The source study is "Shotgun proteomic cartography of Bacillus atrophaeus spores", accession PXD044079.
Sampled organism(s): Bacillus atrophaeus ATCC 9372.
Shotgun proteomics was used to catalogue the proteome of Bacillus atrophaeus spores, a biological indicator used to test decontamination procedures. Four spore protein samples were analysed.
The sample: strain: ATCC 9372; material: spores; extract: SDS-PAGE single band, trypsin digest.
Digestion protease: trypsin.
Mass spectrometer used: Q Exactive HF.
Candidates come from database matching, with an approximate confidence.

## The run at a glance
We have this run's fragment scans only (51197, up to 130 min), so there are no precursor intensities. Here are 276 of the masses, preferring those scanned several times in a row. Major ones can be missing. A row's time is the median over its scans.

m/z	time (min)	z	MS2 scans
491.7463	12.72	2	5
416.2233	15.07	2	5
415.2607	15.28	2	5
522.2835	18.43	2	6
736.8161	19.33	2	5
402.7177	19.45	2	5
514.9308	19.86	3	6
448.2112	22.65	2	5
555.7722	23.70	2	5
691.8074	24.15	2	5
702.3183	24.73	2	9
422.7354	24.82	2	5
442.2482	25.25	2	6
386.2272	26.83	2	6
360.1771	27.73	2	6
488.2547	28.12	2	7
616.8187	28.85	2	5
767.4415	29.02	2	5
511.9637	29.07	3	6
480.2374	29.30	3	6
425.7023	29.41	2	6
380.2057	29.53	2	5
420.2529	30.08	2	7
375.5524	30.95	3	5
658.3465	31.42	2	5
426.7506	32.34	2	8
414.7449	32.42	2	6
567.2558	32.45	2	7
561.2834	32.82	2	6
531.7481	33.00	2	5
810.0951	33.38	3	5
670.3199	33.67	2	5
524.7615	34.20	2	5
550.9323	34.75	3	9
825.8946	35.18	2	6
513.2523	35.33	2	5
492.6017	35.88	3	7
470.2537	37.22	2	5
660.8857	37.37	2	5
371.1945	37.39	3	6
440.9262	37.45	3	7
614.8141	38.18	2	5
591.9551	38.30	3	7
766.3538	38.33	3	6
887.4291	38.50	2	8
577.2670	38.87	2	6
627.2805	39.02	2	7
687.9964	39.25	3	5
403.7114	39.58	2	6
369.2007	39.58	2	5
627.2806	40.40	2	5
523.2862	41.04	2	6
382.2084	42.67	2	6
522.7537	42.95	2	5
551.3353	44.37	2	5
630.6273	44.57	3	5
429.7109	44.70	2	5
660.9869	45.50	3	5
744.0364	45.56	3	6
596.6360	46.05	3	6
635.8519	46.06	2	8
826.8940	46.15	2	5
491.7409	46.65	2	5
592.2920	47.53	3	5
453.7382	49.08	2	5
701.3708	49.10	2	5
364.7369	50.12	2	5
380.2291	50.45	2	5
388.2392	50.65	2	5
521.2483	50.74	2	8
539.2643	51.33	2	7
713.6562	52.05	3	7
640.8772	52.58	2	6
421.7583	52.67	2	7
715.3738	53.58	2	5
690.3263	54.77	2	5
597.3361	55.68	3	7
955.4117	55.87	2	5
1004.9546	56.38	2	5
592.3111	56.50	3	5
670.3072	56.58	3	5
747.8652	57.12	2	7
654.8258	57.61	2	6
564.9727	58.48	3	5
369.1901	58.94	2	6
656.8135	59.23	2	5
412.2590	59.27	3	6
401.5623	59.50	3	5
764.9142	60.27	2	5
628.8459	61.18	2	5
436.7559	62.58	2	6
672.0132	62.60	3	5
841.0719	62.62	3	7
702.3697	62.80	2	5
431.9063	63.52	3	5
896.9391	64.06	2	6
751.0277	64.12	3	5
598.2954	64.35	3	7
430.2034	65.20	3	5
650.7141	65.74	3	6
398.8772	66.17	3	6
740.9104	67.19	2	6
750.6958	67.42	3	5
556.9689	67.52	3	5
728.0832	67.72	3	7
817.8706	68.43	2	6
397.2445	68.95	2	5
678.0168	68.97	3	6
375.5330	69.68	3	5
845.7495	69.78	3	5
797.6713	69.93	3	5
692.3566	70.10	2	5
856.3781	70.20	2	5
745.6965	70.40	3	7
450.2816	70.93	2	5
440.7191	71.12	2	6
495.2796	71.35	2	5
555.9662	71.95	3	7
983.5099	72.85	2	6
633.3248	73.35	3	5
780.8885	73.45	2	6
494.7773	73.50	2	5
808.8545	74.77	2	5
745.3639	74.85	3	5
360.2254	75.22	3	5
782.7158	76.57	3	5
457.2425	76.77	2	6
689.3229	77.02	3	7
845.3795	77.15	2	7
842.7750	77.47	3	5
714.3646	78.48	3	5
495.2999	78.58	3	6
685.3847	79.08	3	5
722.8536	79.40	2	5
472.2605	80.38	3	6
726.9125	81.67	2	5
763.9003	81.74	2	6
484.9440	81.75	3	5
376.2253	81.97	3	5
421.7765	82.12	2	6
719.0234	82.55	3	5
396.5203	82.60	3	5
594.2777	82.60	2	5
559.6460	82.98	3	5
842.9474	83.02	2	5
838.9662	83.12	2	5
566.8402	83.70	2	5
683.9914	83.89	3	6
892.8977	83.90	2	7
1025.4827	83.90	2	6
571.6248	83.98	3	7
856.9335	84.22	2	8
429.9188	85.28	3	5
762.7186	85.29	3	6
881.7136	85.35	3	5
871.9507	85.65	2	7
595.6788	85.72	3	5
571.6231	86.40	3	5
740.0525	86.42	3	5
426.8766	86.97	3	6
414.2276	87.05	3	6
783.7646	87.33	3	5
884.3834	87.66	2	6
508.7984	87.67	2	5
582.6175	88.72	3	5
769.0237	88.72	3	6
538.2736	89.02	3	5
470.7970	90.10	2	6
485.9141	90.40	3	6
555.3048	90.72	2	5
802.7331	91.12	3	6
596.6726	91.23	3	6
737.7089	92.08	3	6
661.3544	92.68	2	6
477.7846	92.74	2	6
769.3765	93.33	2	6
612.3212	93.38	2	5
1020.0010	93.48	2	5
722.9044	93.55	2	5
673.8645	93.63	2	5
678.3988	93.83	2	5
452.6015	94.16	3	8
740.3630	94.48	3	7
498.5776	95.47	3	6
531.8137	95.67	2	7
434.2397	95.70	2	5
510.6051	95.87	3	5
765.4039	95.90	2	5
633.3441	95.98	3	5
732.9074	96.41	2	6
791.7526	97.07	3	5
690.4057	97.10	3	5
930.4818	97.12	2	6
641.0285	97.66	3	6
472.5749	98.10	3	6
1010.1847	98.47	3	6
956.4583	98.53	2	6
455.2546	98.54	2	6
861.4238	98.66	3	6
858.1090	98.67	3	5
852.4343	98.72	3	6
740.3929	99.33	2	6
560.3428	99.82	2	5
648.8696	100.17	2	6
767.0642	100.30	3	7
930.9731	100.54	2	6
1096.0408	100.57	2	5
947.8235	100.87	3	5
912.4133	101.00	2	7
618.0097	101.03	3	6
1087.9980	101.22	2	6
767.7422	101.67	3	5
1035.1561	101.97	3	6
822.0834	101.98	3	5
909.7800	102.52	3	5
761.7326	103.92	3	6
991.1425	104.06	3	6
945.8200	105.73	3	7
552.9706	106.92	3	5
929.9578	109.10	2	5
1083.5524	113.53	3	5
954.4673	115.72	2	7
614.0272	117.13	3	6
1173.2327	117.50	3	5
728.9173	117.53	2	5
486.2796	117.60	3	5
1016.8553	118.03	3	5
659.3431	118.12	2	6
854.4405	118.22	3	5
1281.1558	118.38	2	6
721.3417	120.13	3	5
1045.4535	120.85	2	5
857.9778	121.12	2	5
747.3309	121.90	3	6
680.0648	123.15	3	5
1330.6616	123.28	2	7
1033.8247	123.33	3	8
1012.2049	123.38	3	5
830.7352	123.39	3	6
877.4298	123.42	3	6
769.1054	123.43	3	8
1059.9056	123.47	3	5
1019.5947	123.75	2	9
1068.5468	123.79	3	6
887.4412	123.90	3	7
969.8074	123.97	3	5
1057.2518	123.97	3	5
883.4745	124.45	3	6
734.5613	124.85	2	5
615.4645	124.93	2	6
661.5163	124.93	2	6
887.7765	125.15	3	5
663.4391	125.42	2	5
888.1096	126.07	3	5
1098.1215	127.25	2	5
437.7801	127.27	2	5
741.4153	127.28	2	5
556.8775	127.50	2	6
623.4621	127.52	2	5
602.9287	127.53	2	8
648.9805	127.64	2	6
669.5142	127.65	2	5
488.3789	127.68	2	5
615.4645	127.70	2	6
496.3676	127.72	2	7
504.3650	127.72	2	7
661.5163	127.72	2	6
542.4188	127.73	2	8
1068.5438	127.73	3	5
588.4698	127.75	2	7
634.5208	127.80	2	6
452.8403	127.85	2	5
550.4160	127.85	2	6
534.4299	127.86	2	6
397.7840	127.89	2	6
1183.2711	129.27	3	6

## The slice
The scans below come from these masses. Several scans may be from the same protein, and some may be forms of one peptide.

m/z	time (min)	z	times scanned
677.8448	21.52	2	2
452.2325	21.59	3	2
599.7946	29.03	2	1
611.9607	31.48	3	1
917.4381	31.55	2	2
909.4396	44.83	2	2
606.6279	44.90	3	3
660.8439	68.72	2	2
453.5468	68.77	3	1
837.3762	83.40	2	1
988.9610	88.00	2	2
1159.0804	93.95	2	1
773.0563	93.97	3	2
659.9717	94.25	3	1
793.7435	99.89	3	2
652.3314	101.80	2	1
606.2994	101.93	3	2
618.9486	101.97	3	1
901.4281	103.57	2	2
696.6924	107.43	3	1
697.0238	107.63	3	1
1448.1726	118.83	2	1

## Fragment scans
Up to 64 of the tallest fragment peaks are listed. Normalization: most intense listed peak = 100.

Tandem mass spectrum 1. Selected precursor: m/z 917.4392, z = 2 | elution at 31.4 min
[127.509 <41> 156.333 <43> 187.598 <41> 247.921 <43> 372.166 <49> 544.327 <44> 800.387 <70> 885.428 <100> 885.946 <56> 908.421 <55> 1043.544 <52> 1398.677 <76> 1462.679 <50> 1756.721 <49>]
ID: AYHGNTM(ox)GALAATGQAQR (confidence 0.60); or something unlisted (confidence 0.40)
Protein: Aminotransferase (BATR1942_02230, A0ABM5LUG0), if the peptide is right
Annotation: 372.166 b3, 800.387 y16++, 908.421 precursor-H2O++, 1043.544 y11, 1462.679 y15

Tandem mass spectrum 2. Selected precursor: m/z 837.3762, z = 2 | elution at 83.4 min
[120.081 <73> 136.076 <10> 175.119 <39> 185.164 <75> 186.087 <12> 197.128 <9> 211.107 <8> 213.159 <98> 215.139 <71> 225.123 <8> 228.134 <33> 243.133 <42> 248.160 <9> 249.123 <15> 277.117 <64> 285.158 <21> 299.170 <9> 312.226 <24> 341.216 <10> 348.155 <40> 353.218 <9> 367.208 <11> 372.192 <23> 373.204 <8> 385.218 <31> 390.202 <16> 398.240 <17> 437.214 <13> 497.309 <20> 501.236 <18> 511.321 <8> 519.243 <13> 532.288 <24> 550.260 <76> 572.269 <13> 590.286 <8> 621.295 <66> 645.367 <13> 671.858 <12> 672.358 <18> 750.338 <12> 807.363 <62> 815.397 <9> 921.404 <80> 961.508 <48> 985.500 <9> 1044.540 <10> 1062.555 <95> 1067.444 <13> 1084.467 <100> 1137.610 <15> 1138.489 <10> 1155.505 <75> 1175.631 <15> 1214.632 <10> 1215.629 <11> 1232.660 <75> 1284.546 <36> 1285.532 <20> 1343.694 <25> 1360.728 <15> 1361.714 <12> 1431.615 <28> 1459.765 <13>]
ID: EIFEAYNGEAPYDR (confidence 0.99)
Protein: Aminotransferase (BATR1942_02230, A0ABM5LUG0)
Annotation: 120.081 F immonium, 136.076 Y immonium, 175.119 y1, 215.139 a2, 225.123 b2-H2O, 243.133 b2, 249.123 int. FE-CO, 277.117 int. FE, 348.155 int. FEA, 372.192 b3-H2O, 390.202 b3, 501.236 b4-H2O, 519.243 b4, 550.260 y4, 572.269 b5-H2O, 590.286 b5, 621.295 y5, 750.338 y6, 807.363 y7, 921.404 y8, 1067.444 y9-NH3, 1084.467 y9, 1155.505 y10, 1284.546 y11, 1431.615 y12
Further peaks fit a co-eluting peptide: VIVQGITGSTALFHTK [z=2] - 213.159 b2, 248.160 y2, 312.226 b3, 385.218 y3, 497.309 b5, 532.288 y4, 645.367 y5, 961.508 y9, 1062.555 y10, 1232.660 y12

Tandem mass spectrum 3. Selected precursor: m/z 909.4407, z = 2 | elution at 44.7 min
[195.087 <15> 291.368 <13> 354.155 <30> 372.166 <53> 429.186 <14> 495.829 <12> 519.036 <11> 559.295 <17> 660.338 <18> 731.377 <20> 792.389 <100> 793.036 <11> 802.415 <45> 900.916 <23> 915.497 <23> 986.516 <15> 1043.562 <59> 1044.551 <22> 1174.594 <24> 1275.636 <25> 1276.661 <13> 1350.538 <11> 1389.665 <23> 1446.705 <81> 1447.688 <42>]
ID: AYHGNTMGALAATGQAQR (confidence 0.99)
Protein: Aminotransferase (BATR1942_02230, A0ABM5LUG0)
Annotation: 195.087 int. HG, 354.155 b3-H2O, 372.166 b3, 429.186 b4, 559.295 y5, 660.338 y6, 731.377 y7, 792.389 y16++, 802.415 y8, 900.916 precursor-NH3++, 915.497 y9, 1043.562 y11, 1174.594 y12, 1275.636 y13, 1446.705 y15

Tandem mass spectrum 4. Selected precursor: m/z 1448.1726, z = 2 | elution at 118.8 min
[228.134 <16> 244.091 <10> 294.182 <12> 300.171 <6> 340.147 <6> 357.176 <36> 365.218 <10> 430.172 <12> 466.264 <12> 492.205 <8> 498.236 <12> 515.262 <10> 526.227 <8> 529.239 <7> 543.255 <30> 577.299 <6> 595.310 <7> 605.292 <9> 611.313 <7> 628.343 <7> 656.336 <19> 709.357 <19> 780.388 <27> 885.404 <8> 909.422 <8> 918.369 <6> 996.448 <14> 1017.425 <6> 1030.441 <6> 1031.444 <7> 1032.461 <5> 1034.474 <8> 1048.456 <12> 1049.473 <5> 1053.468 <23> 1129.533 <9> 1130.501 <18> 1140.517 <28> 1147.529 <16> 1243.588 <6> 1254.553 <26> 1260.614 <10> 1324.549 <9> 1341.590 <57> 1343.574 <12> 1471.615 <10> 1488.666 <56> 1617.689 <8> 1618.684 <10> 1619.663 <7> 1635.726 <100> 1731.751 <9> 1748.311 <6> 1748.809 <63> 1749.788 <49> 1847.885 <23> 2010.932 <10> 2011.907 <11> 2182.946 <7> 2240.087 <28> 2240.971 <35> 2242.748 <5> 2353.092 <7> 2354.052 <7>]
ID: LNEWLGGDYVIFFSNSGSEANETAFK (confidence 0.99)
Protein: Aminotransferase (BATR1942_02230, A0ABM5LUG0)
Annotation: 228.134 b2, 244.091 int. NE, 294.182 y2, 300.171 int. WL, 340.147 b3-NH3, 357.176 b3, 365.218 y3, 430.172 int. NEW, 466.264 y4, 515.262 a4, 526.227 b4-NH3, 543.255 b4, 577.299 y5-H2O, 595.310 y5, 628.343 a5, 656.336 b5, 709.357 y6, 780.388 y7, 885.404 b8, 909.422 y8, 996.448 y9, 1031.444 b9-NH3, 1048.456 b9, 1053.468 y10, 1129.533 b10-H2O, 1130.501 b10-NH3, 1140.517 y11, 1147.529 b10, 1243.588 b11-NH3, 1254.553 y12, 1260.614 b11, 1324.549 y13-NH3, 1341.590 y13, 1471.615 y14-NH3, 1488.666 y14, 1617.689 y15-H2O, 1618.684 y15-NH3, 1635.726 y15, 1748.809 y16, 1847.885 y17, 2010.932 y18, 2353.092 y22

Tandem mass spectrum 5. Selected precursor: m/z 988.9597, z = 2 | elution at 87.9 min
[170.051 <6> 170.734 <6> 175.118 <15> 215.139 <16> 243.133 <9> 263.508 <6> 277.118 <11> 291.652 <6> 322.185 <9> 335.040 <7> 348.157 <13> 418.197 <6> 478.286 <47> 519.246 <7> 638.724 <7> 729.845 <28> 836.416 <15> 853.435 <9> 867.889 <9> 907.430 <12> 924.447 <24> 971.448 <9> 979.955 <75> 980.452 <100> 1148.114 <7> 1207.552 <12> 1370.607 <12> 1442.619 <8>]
Compared with scan 2, the neutral mass is about 303.17 Da heavier. Recurring here: that scan's b2, b4 and y1. Shifted by that mass: that scan's y4 to 853.435 (y6 here).
ID: EIFEAYNGEAPYDRFR (confidence 0.90)
Protein: Aminotransferase (BATR1942_02230, A0ABM5LUG0)
Annotation: 175.118 y1, 215.139 a2, 243.133 b2, 277.118 int. FE, 322.185 y2, 348.157 int. FEA, 478.286 y3, 519.246 b4, 729.845 y12++, 836.416 y6-NH3, 853.435 y6, 867.889 y14++, 907.430 y7-NH3, 924.447 y15++, 979.955 precursor-H2O++, 980.452 precursor-NH3++, 1207.552 y10-NH3, 1370.607 y11-NH3

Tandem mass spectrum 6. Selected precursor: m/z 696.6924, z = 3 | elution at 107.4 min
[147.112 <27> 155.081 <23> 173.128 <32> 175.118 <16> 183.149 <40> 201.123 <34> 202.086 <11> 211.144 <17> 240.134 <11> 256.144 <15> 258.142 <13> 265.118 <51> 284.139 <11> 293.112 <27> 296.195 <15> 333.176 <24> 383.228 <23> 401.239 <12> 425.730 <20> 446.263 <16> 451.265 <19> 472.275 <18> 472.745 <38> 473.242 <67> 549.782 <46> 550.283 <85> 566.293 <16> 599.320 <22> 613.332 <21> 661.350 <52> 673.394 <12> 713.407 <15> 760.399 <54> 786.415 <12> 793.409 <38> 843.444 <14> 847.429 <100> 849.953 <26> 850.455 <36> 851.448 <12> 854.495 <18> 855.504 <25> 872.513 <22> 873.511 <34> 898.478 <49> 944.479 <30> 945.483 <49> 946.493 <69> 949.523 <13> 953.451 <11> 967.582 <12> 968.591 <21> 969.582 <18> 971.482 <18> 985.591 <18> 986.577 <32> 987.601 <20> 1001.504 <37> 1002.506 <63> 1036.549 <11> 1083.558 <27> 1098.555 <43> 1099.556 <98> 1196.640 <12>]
ID: YEPLGQGFLHVSPPDLYR (confidence 0.99)
Protein: Aminotransferase (BATR1942_02230, A0ABM5LUG0)
Annotation: 175.118 y1, 265.118 a2, 293.112 b2, 451.265 y3, 566.293 y4, 599.320 y16+++, 760.399 y6, 793.409 y14++, 847.429 y7, 849.953 y15++, 850.455 y15++ M+1, 898.478 y16++, 946.493 y8, 1083.558 y9, 1196.640 y10

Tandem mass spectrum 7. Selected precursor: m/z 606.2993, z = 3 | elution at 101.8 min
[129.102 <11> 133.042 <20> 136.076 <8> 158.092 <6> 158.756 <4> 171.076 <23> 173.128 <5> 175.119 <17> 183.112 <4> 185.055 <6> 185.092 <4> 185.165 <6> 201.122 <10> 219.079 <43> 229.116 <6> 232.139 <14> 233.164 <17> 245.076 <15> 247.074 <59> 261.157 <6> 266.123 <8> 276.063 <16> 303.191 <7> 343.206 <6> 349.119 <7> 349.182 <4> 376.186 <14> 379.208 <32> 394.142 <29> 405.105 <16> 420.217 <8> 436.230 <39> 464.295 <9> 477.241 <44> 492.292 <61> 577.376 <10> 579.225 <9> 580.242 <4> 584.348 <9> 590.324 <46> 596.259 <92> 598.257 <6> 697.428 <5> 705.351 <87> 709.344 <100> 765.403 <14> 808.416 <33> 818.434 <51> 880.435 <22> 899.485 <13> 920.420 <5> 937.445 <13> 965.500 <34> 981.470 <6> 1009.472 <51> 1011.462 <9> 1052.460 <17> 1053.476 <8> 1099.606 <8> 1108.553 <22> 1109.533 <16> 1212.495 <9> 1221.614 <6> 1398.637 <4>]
ID: HGALLIC(cam)DEVIC(cam)GFGR (confidence 0.99)
Protein: Aminotransferase (BATR1942_02230, A0ABM5LUG0)
Annotation: 133.042 C(cam) immonium, 158.092 y1-NH3, 175.119 y1, 201.122 int. EV-CO, 229.116 int. EV, 232.139 y2, 245.076 int. DE, 266.123 b3, 276.063 int. C(cam)D, 303.191 b6++, 379.208 b4, 405.105 int. C(cam)DE, 436.230 y4, 464.295 a5, 492.292 b5, 579.225 y5-NH3, 596.259 y5, 709.344 y6, 765.403 b7, 808.416 y7, 880.435 b8, 920.420 y8-NH3, 937.445 y8, 1009.472 b9, 1108.553 b10, 1212.495 y10, 1221.614 b11
Further peaks fit a co-eluting peptide: DMFIDIGASSR [z=2] - 247.074 b2, 349.182 y3, 394.142 b3, 420.217 y4, 477.241 y5, 590.324 y6, 705.351 y7, 818.434 y8, 965.500 y9

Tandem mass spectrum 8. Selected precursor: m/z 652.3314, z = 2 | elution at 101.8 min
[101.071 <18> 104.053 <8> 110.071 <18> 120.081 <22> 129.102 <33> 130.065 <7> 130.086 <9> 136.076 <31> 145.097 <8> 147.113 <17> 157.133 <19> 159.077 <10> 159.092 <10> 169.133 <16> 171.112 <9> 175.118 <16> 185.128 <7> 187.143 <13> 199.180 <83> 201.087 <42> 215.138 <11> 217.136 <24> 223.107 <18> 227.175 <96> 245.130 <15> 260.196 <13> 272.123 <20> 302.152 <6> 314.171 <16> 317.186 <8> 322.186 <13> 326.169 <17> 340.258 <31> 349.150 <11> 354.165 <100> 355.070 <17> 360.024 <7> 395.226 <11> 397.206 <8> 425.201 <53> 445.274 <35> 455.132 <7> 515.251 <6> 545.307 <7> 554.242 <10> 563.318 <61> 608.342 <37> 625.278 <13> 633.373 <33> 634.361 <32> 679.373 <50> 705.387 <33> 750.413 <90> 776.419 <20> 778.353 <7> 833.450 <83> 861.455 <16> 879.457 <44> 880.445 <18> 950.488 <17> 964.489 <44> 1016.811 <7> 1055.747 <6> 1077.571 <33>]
ID: (pyro)-QELAEAAYGQLK (confidence 0.99)
Protein: Aminotransferase (BATR1942_02230, A0ABM5LUG0)
Annotation: 101.071 Q immonium, 129.102 y1-H2O, 130.086 y1-NH3, 136.076 Y immonium, 147.113 y1, 260.196 y2, 272.123 int. AEA, 314.171 int. ELA, 326.169 a3, 349.150 int. YGQ, 354.165 b3, 397.206 a4, 425.201 b4, 445.274 y4, 554.242 b5, 608.342 y5, 625.278 b6, 679.373 y6, 750.413 y7, 861.455 y8-H2O, 879.457 y8, 950.488 y9
Further peaks fit a co-eluting peptide: LILMGAAAPAFTK [z=2] - 227.175 b2, 340.258 b3, 395.226 y3, 563.318 y5, 705.387 y7, 833.450 y9, 964.489 y10, 1077.571 y11

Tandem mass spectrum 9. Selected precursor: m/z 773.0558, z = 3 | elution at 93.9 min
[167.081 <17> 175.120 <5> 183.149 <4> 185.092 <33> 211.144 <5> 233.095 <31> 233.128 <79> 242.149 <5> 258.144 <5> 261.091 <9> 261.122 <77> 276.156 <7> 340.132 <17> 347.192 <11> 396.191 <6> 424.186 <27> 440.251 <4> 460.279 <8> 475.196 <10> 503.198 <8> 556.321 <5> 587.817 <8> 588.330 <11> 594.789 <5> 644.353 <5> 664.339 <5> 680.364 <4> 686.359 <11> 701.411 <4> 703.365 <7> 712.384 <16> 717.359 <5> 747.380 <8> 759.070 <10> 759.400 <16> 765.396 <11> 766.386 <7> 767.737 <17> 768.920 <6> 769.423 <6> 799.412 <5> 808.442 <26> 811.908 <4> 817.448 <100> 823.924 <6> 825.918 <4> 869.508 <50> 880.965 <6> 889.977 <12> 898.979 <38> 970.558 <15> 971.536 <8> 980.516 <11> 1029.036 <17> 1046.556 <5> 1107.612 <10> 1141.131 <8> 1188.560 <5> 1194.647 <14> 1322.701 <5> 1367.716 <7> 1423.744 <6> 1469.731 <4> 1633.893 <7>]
ID: EMPYYPLTQSHTPAIQLAEK (confidence 0.99)
Protein: Aminotransferase (BATR1942_02230, A0ABM5LUG0)
Annotation: 183.149 int. PL-CO, 211.144 int. PL, 233.095 a2, 233.128 int. PY-CO, 242.149 int. IQ, 258.144 y2-H2O, 261.091 b2, 261.122 int. PY, 276.156 y2, 340.132 b3-H2O, 347.192 y3, 424.186 int. PYY, 440.251 int. PLTQ, 460.279 y4, 503.198 b4-H2O, 588.330 y5, 664.339 int. PLTQSH, 686.359 y18+++, 701.411 y6, 703.365 y13-H2O++, 712.384 y13++, 768.920 y14++, 769.423 y14++ M+1, 808.442 y15-H2O++, 817.448 y15++, 869.508 y8, 889.977 y16-H2O++, 898.979 y16++, 970.558 y9, 980.516 y17++, 1029.036 y18++, 1107.612 y10, 1194.647 y11, 1322.701 y12, 1423.744 y13, 1633.893 y15

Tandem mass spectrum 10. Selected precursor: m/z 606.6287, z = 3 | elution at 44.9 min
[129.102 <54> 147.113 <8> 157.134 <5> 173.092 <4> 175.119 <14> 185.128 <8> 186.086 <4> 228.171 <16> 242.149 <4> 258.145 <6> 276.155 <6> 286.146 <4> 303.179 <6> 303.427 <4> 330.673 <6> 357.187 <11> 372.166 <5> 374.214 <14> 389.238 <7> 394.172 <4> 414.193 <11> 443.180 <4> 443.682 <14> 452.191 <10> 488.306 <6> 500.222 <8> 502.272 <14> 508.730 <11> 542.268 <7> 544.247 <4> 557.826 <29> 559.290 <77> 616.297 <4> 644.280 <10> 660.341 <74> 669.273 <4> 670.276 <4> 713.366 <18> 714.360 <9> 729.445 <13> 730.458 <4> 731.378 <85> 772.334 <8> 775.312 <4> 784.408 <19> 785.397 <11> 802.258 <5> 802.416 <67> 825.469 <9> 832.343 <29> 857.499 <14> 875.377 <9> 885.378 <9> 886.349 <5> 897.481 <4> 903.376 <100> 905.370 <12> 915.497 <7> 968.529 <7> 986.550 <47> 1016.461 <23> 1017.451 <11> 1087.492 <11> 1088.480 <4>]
The same neutral mass as scan 3, at another charge and at about the same time. Recurring here: that scan's b3, y5, y6, y7, y8 and y9.
ID: AYHGNTMGALAATGQAQR (confidence 0.99)
Protein: Aminotransferase (BATR1942_02230, A0ABM5LUG0)
Annotation: 157.134 int. AL-CO, 173.092 int. AT, 175.119 y1, 185.128 int. AL, 186.086 int. GQ, 242.149 int. GAL, 286.146 y2-NH3, 303.179 y2, 330.673 y6++, 357.187 y3-NH3, 372.166 b3, 374.214 y3, 443.180 b9-H2O++, 443.682 b9-NH3++, 452.191 b9++, 500.222 b10-NH3++, 502.272 y4, 508.730 b10++, 542.268 y5-NH3, 544.247 b11++, 559.290 y5, 644.280 b6, 660.341 y6, 713.366 y7-H2O, 714.360 y7-NH3, 731.378 y7, 775.312 b7, 784.408 y8-H2O, 785.397 y8-NH3, 802.416 y8, 832.343 b8, 875.377 a9, 885.378 b9-H2O, 886.349 b9-NH3, 897.481 y9-H2O, 903.376 b9, 915.497 y9, 968.529 y10-H2O, 986.550 y10, 1016.461 b10, 1087.492 b11

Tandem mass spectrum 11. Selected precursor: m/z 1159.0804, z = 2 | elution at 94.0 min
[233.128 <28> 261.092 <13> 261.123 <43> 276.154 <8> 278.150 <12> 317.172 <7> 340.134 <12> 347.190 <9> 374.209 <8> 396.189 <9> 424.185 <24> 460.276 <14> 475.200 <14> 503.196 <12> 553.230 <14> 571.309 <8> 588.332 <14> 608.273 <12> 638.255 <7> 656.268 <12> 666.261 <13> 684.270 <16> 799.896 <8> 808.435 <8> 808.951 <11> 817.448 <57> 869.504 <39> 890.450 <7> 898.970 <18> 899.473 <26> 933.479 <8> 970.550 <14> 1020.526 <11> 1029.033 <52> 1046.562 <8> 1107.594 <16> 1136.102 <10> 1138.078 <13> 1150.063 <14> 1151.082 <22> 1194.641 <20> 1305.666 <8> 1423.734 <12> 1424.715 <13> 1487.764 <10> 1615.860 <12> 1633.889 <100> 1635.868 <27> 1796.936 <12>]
The same neutral mass as scan 9, at another charge and at about the same time. The peaks in common include scan 9's y9, y10, y11, y13, y15, y15++, y16++ and y18++.
ID: EMPYYPLTQSHTPAIQLAEK (confidence 0.99)
Protein: Aminotransferase (BATR1942_02230, A0ABM5LUG0)
Annotation: 233.128 int. PY-CO, 261.092 b2, 261.123 int. PY, 276.154 y2, 340.134 b3-H2O, 347.190 y3, 424.185 int. PYY, 460.276 y4, 503.196 b4-H2O, 571.309 y5-NH3, 588.332 y5, 656.268 a5, 666.261 b5-H2O, 684.270 b5, 808.435 y15-H2O++, 817.448 y15++, 869.504 y8, 890.450 y16-NH3++, 898.970 y16++, 899.473 y16++ M+1, 970.550 y9, 1020.526 y18-NH3++, 1029.033 y18++, 1107.594 y10, 1150.063 precursor-H2O++, 1194.641 y11, 1305.666 y12-NH3, 1423.734 y13, 1615.860 y15-H2O, 1633.889 y15, 1796.936 y16

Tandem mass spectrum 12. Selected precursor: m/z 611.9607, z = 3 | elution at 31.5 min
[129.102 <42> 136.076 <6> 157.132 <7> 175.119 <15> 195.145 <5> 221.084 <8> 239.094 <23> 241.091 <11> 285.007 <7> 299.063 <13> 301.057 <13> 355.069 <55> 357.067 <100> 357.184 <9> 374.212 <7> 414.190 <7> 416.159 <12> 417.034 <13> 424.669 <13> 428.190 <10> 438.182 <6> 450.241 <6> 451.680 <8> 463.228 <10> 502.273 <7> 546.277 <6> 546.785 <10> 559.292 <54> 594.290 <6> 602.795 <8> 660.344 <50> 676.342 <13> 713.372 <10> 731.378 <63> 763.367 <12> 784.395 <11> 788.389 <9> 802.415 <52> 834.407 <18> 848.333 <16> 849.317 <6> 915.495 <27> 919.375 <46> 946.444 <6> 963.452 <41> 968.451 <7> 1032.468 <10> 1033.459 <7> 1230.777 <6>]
Relative to scan 3, the neutral mass is about 15.99 Da heavier. Recurring here: that scan's y5, y6, y7, y8 and y9.
ID: AYHGNTM(ox)GALAATGQAQR (confidence 0.99)
Protein: Aminotransferase (BATR1942_02230, A0ABM5LUG0)
Annotation: 136.076 Y immonium, 175.119 y1, 357.184 y3-NH3, 374.212 y3, 416.159 b8-NH3++, 424.669 b8++, 451.680 b9-NH3++, 502.273 y4, 559.292 y5, 660.344 y6, 713.372 y7-H2O, 731.378 y7, 784.395 y8-H2O, 802.415 y8, 848.333 b8, 915.495 y9, 919.375 b9, 968.451 b10-CH4SO, 1032.468 b10
Further peaks fit a co-eluting peptide: MKEASPEQFR [z=2] - 676.342 y5, 763.367 y6, 834.407 y7, 963.452 y8

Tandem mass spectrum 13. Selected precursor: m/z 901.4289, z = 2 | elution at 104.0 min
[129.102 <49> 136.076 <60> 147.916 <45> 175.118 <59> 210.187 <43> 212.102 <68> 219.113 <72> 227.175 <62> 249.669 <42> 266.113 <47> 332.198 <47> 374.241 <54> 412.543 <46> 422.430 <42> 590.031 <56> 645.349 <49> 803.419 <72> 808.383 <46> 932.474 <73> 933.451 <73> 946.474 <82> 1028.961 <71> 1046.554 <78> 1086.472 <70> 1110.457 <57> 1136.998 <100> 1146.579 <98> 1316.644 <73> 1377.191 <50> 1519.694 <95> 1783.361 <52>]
ID: NPADEETLESALEIDR (confidence 0.99)
Protein: Aminotransferase (BATR1942_02230, A0ABM5LUG0)
Annotation: 175.118 y1, 212.102 b2, 266.113 b3-NH3, 645.349 y5, 803.419 y7, 932.474 y8, 1086.472 b10, 1146.579 y10, 1519.694 y13

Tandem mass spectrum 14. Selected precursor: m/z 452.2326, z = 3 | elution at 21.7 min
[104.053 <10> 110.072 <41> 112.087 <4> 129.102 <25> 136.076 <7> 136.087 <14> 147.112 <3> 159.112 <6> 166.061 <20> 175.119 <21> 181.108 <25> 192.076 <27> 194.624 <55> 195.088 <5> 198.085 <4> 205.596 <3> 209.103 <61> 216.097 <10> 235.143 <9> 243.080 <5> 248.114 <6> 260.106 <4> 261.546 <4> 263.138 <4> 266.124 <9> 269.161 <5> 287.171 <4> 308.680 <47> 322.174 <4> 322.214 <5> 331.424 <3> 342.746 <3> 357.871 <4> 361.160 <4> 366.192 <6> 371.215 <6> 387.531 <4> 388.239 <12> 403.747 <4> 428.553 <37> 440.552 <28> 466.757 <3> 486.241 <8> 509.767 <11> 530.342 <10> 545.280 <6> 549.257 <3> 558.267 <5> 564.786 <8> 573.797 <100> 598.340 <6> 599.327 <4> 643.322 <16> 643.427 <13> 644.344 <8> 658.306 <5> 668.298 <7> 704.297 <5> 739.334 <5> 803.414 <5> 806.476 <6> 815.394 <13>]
ID: AHGASVTDIDGRR (confidence 0.99)
Protein: Aminotransferase (BATR1942_02230, A0ABM5LUG0)
Annotation: 110.072 H immonium, 112.087 R-NH3 immonium, 175.119 y1, 181.108 a2, 194.624 y3++, 195.088 int. HG, 198.085 int. GAS-H2O, 209.103 b2, 216.097 int. GAS, 248.114 b3-H2O, 266.124 b3, 308.680 y5++, 366.192 y6++, 371.215 y3-NH3, 388.239 y3, 428.553 y12+++, 486.241 y4-NH3, 509.767 y9++, 545.280 y10++, 564.786 y11-H2O++, 573.797 y11++, 598.340 y5-H2O, 599.327 y5-NH3, 739.334 b8, 815.394 y7-NH3

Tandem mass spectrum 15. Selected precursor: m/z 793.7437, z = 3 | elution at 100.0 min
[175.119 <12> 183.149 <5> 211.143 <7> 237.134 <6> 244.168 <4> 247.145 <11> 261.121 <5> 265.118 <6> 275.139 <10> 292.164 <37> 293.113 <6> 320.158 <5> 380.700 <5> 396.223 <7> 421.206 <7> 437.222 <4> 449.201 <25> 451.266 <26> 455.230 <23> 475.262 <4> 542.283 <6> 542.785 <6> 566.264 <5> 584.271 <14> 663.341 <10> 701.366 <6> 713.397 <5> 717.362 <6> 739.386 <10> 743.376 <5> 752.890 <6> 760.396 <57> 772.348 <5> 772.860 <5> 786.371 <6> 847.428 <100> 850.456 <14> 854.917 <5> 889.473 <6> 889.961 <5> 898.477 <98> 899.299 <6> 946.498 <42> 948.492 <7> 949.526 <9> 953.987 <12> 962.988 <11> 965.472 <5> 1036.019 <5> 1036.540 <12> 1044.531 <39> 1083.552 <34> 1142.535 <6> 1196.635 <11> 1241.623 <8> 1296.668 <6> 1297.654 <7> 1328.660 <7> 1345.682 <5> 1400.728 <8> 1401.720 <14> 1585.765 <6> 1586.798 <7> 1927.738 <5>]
Against scan 6, the neutral mass is about 291.15 Da heavier. Recurring here: that scan's y1, y3, y6, y7, y8, y9, y10 and y16++. Moved by the same mass: scan 6's b2 to 584.271 (b4 here).
ID: YKYEPLGQGFLHVSPPDLYR (confidence 0.99)
Protein: Aminotransferase (BATR1942_02230, A0ABM5LUG0)
Annotation: 175.119 y1, 183.149 int. PL-CO, 211.143 int. PL, 237.134 int. HV, 265.118 int. YE-CO, 275.139 b2-NH3, 292.164 b2, 293.113 int. YE, 380.700 y6++, 396.223 int. PLGQ, 421.206 int. KYE, 437.222 b3-H2O, 451.266 y3, 455.230 b3, 542.283 y9++, 542.785 y9++ M+1, 566.264 b4-H2O, 584.271 b4, 663.341 y5, 717.362 b12++, 739.386 y19+++, 743.376 y6-NH3, 760.396 y6, 847.428 y7, 889.473 y16-H2O++, 889.961 y16-NH3++, 898.477 y16++, 946.498 y8, 953.987 y17-H2O++, 962.988 y17++, 1036.019 y18-NH3++, 1044.531 y18++, 1083.552 y9, 1196.635 y10, 1296.668 b11, 1400.728 y12, 1401.720 y12 M+1

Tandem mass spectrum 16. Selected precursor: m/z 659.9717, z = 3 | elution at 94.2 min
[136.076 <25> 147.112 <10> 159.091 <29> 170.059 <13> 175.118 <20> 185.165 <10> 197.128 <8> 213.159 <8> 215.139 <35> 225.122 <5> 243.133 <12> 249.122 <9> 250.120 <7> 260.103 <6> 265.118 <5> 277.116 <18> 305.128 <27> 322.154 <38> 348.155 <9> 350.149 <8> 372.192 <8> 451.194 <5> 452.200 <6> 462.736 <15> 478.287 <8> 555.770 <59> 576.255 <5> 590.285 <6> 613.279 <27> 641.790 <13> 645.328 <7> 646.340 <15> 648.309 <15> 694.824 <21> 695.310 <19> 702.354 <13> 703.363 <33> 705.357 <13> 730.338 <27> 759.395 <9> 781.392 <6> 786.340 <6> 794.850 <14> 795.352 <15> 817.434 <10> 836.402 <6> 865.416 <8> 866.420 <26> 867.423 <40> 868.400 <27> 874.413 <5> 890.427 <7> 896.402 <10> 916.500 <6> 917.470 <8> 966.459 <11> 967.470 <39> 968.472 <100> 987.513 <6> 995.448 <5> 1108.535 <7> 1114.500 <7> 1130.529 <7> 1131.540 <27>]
Against scan 5, the neutral mass is about 0.99 Da heavier. Recurring here: that scan's b2, y1 and y3. Shifted by that mass, divided by the ion's charge: that scan's y12++ to 730.338, y14++ to 868.400.
ID: EIFEAYN(deam)GEAPYDRFR (confidence 0.99)
Protein: Aminotransferase (BATR1942_02230, A0ABM5LUG0)
Annotation: 136.076 Y immonium, 175.118 y1, 215.139 a2, 225.122 b2-H2O, 243.133 b2, 348.155 int. FEA, 372.192 b3-H2O, 462.736 y7++, 478.287 y3, 555.770 y9++, 590.285 b5, 613.279 y10++, 694.824 y11++, 730.338 y12++, 786.340 y13-NH3++, 794.850 y13++, 795.352 y13++ M+1, 836.402 y6-NH3, 868.400 y14++

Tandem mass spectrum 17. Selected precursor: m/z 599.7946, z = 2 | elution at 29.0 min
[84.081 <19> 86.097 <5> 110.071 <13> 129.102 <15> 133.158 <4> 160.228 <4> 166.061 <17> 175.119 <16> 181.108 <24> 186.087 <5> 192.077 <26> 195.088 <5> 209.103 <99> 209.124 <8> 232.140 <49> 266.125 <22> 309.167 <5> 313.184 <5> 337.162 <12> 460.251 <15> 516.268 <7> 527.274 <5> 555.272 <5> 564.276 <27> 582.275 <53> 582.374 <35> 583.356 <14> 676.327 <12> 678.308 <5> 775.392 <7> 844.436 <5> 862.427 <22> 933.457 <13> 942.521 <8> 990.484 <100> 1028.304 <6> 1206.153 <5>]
Compared with scan 14, this peptide measures about 156.10 Da lighter. Shared peaks include scan 14's b2, b3 and y1. Shifted by that mass: that scan's y3 to 232.140 (y2 here).
ID: AHGASVTDIDGR (confidence 0.99)
Protein: Aminotransferase (BATR1942_02230, A0ABM5LUG0)
Annotation: 86.097 L/I immonium, 110.071 H immonium, 175.119 y1, 181.108 a2, 195.088 int. HG, 209.103 b2, 232.140 y2, 266.125 b3, 309.167 a4, 337.162 b4, 460.251 y4, 555.272 y11-H2O++, 564.276 y11++, 676.327 y6, 775.392 y7, 862.427 y8, 933.457 y9, 990.484 y10

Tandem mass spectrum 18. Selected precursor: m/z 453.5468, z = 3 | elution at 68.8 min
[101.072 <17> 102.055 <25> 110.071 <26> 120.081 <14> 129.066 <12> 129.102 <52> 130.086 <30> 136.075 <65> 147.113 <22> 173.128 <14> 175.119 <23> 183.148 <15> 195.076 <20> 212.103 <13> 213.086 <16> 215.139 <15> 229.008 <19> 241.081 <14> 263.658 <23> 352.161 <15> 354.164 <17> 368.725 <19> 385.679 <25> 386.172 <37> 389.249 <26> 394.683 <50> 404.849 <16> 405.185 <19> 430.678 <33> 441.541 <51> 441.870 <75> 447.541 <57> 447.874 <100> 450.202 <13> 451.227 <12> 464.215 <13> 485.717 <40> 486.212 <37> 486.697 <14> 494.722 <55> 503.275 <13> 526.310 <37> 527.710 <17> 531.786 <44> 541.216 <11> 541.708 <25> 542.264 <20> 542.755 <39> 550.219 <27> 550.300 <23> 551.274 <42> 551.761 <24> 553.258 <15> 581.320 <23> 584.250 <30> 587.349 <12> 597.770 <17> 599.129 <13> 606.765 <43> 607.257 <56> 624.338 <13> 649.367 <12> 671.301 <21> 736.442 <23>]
ID: no peptide assigned

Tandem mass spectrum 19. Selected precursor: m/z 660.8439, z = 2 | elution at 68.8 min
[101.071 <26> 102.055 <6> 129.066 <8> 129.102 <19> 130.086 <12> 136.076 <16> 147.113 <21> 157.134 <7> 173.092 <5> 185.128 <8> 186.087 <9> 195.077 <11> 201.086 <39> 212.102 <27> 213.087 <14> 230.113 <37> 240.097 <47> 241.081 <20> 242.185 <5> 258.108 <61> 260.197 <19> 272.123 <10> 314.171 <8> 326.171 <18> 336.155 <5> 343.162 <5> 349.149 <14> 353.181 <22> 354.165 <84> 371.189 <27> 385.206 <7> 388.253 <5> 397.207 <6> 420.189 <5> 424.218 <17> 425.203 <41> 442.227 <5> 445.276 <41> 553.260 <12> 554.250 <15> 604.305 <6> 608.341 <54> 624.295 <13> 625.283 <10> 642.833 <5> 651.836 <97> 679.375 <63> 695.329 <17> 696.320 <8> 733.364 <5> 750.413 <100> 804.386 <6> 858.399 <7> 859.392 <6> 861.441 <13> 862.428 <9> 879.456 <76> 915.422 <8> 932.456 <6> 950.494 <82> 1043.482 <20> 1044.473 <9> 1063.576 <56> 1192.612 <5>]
Against scan 8, this peptide measures about 17.02 Da heavier. Shared peaks include scan 8's y1, y2, y4, y5, y6, y7, y8 and y9. Moved by the same mass: that scan's b3 to 371.189, b4 to 442.227.
ID: QELAEAAYGQLK (confidence 0.99)
Protein: Aminotransferase (BATR1942_02230, A0ABM5LUG0)
Annotation: 101.071 a1, 102.055 E immonium, 129.102 y1-H2O, 130.086 y1-NH3, 136.076 Y immonium, 147.113 y1, 157.134 int. LA-CO, 173.092 int. AE-CO, 185.128 int. LA, 186.087 int. GQ, 201.086 int. AE, 230.113 a2, 240.097 b2-H2O, 241.081 b2-NH3, 242.185 y2-H2O, 258.108 b2, 260.197 y2, 272.123 int. AEA, 314.171 int. ELA, 343.162 int. AEAA, 349.149 int. YGQ, 353.181 b3-H2O, 354.165 b3-NH3, 371.189 b3, 385.206 int. LAEA, 388.253 y3, 420.189 int. AYGQ, 424.218 b4-H2O, 425.203 b4-NH3, 442.227 b4, 445.276 y4, 553.260 b5-H2O, 554.250 b5-NH3, 608.341 y5, 624.295 b6-H2O, 625.283 b6-NH3, 651.836 precursor-H2O++, 679.375 y6, 695.329 b7-H2O, 696.320 b7-NH3, 750.413 y7, 858.399 b8-H2O, 861.441 y8-H2O, 862.428 y8-NH3, 879.456 y8, 915.422 b9-H2O, 950.494 y9, 1043.482 b10-H2O, 1063.576 y10, 1192.612 y11

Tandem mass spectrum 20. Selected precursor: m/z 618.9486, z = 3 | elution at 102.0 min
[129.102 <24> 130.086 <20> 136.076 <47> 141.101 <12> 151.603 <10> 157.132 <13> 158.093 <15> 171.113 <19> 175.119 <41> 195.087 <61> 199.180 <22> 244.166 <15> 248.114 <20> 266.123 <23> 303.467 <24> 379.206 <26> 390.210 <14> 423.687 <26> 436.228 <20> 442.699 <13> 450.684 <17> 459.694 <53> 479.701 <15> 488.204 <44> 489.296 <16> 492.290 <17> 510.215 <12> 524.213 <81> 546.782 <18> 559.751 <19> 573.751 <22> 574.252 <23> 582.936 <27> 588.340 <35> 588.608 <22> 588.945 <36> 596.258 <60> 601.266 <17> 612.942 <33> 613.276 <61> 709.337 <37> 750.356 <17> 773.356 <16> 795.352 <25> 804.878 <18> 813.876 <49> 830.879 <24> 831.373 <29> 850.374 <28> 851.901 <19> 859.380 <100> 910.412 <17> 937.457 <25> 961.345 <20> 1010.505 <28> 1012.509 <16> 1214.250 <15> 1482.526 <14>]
Compared with scan 7, the neutral mass is about 37.95 Da heavier. Recurring here: that scan's b3, b4, b5, y1, y4, y5, y6 and y8.
ID: HGALLIC(cam)DEVIC(cam)GFGR with a calcium ion in place of two protons (+37.947 Da); the site is not settled (confidence 0.90)
Protein: Aminotransferase (BATR1942_02230, A0ABM5LUG0)
Annotation: 158.093 y1-NH3, 175.119 y1, 195.087 b2, 248.114 b3-H2O, 266.123 b3, 379.206 b4, 436.228 y4, 450.684 b8-H2O++, 459.694 b8++, 492.290 b5, 524.213 b9++, 573.751 b10++, 574.252 b10++ M+1, 596.258 y5, 612.942 precursor-H2O+++, 613.276 precursor-NH3+++, 709.337 y6, 795.352 y13++, 830.879 y14++, 831.373 y14++ M+1, 850.374 y15-H2O++, 859.380 y15++, 937.457 y8

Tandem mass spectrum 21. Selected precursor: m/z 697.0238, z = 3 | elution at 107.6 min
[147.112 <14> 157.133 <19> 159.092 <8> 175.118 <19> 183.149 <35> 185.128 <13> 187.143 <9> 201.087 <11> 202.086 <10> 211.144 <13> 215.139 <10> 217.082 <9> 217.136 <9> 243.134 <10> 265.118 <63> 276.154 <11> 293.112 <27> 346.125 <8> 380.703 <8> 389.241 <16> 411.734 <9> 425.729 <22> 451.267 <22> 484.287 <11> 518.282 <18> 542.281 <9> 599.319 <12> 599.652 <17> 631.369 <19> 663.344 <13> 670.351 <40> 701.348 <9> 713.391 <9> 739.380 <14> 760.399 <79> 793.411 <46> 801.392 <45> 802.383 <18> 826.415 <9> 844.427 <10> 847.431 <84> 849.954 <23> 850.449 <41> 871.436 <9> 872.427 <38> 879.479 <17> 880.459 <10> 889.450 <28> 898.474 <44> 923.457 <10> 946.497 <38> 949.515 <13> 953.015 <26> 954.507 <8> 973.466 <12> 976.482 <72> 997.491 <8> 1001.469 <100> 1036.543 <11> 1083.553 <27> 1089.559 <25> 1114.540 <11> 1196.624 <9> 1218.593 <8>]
ID: YEPLGQGFLHVSPPDLYR as its M+1 isotope (confidence 0.99)
Protein: Aminotransferase (BATR1942_02230, A0ABM5LUG0)
Annotation: 175.118 y1, 265.118 a2, 293.112 b2, 380.703 y6++, 451.267 y3, 542.281 y9++, 599.319 y16+++, 599.652 y16+++ M+1, 663.344 y5, 760.399 y6, 793.411 y14++, 847.431 y7, 849.954 y15++, 850.449 y15++ M+1, 898.474 y16++, 946.497 y8, 1083.553 y9, 1196.624 y10

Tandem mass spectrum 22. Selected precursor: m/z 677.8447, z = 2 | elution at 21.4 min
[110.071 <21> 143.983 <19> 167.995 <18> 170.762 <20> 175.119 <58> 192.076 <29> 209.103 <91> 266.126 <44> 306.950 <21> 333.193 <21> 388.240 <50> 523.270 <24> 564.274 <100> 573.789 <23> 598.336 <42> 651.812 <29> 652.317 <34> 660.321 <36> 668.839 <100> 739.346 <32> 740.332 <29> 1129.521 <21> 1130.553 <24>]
Same neutral mass as scan 14, in a different charge state and at about the same time. Shared peaks include that scan's b2, b3, b8, y1, y3 and y11++.
ID: AHGASVTDIDGRR (confidence 0.99)
Protein: Aminotransferase (BATR1942_02230, A0ABM5LUG0)
Annotation: 110.071 H immonium, 175.119 y1, 209.103 b2, 266.126 b3, 388.240 y3, 523.270 b6, 573.789 y11++, 598.336 y5-H2O, 668.839 precursor-H2O++, 739.346 b8

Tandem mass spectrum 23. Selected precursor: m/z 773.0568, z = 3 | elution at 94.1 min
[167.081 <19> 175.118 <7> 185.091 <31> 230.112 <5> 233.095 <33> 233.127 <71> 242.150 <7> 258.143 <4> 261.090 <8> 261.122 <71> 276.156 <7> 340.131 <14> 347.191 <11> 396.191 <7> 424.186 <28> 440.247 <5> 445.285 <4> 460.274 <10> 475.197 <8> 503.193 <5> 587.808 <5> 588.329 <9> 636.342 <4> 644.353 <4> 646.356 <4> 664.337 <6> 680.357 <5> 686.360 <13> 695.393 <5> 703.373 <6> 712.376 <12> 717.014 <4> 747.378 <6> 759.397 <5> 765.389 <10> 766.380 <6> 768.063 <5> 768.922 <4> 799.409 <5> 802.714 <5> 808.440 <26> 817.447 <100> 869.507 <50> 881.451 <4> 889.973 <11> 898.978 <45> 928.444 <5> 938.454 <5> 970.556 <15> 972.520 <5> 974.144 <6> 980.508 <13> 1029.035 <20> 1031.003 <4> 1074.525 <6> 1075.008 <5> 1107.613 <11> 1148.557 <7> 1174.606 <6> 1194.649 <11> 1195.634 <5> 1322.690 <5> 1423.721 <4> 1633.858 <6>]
Same neutral mass as scan 11, at another charge and at about the same time. Recurring here: that scan's y5, y8, y9, y10, y11, y15++, y16++ and y18++.
ID: EMPYYPLTQSHTPAIQLAEK (confidence 0.99)
Protein: Aminotransferase (BATR1942_02230, A0ABM5LUG0)
Annotation: 230.112 int. TQ, 233.095 a2, 233.127 int. PY-CO, 242.150 int. IQ, 258.143 y2-H2O, 261.090 b2, 261.122 int. PY, 276.156 y2, 340.131 b3-H2O, 347.191 y3, 424.186 int. PYY, 440.247 int. PLTQ, 460.274 y4, 503.193 b4-H2O, 588.329 y5, 664.337 int. PLTQSH, 686.360 y18+++, 703.373 y13-H2O++, 712.376 y13++, 768.922 y14++, 808.440 y15-H2O++, 817.447 y15++, 869.507 y8, 889.973 y16-H2O++, 898.978 y16++, 970.556 y9, 980.508 y17++, 1029.035 y18++, 1107.613 y10, 1194.649 y11, 1322.690 y12

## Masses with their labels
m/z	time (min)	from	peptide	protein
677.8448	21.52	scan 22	AHGASVTDIDGRR	Aminotransferase (A0ABM5LUG0)
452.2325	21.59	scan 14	AHGASVTDIDGRR	Aminotransferase (A0ABM5LUG0)
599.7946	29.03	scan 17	AHGASVTDIDGR	Aminotransferase (A0ABM5LUG0)
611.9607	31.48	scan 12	AYHGNTM(ox)GALAATGQAQR	Aminotransferase (A0ABM5LUG0)
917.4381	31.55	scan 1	AYHGNTM(ox)GALAATGQAQR (uncertain)	Aminotransferase (A0ABM5LUG0), if the peptide is right
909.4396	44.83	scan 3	AYHGNTMGALAATGQAQR	Aminotransferase (A0ABM5LUG0)
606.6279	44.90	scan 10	AYHGNTMGALAATGQAQR	Aminotransferase (A0ABM5LUG0)
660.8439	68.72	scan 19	QELAEAAYGQLK	Aminotransferase (A0ABM5LUG0)
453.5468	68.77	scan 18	not assigned	-
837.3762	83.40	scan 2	EIFEAYNGEAPYDR	Aminotransferase (A0ABM5LUG0)
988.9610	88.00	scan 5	EIFEAYNGEAPYDRFR	Aminotransferase (A0ABM5LUG0)
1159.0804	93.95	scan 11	EMPYYPLTQSHTPAIQLAEK	Aminotransferase (A0ABM5LUG0)
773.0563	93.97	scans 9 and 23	EMPYYPLTQSHTPAIQLAEK	Aminotransferase (A0ABM5LUG0)
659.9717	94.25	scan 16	EIFEAYN(deam)GEAPYDRFR	Aminotransferase (A0ABM5LUG0)
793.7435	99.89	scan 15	YKYEPLGQGFLHVSPPDLYR	Aminotransferase (A0ABM5LUG0)
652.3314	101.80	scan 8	(pyro)-QELAEAAYGQLK	Aminotransferase (A0ABM5LUG0)
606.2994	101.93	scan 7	HGALLIC(cam)DEVIC(cam)GFGR	Aminotransferase (A0ABM5LUG0)
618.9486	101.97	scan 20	HGALLIC(cam)DEVIC(cam)GFGR and a calcium ion in place of two protons (+37.947 Da), position not fixed by the fragments	Aminotransferase (A0ABM5LUG0)
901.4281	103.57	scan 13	NPADEETLESALEIDR	Aminotransferase (A0ABM5LUG0)
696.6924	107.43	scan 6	YEPLGQGFLHVSPPDLYR	Aminotransferase (A0ABM5LUG0)
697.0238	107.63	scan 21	YEPLGQGFLHVSPPDLYR as its M+1 isotope	Aminotransferase (A0ABM5LUG0)
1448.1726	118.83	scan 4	LNEWLGGDYVIFFSNSGSEANETAFK	Aminotransferase (A0ABM5LUG0)

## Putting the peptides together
- Scans 2, 3, 4, 5, 6, 7, 8, 9, 10, 11, 12, 13, 14, 15, 16, 17, 19, 20, 21, 22 and 23: 12 peptides of Aminotransferase (BATR1942_02230, A0ABM5LUG0). These scans cover residues 34-46, 64-121, 144-161, 163-198, 240-255 and 293-308 of its 443 residues. Scan 1 may belong here too.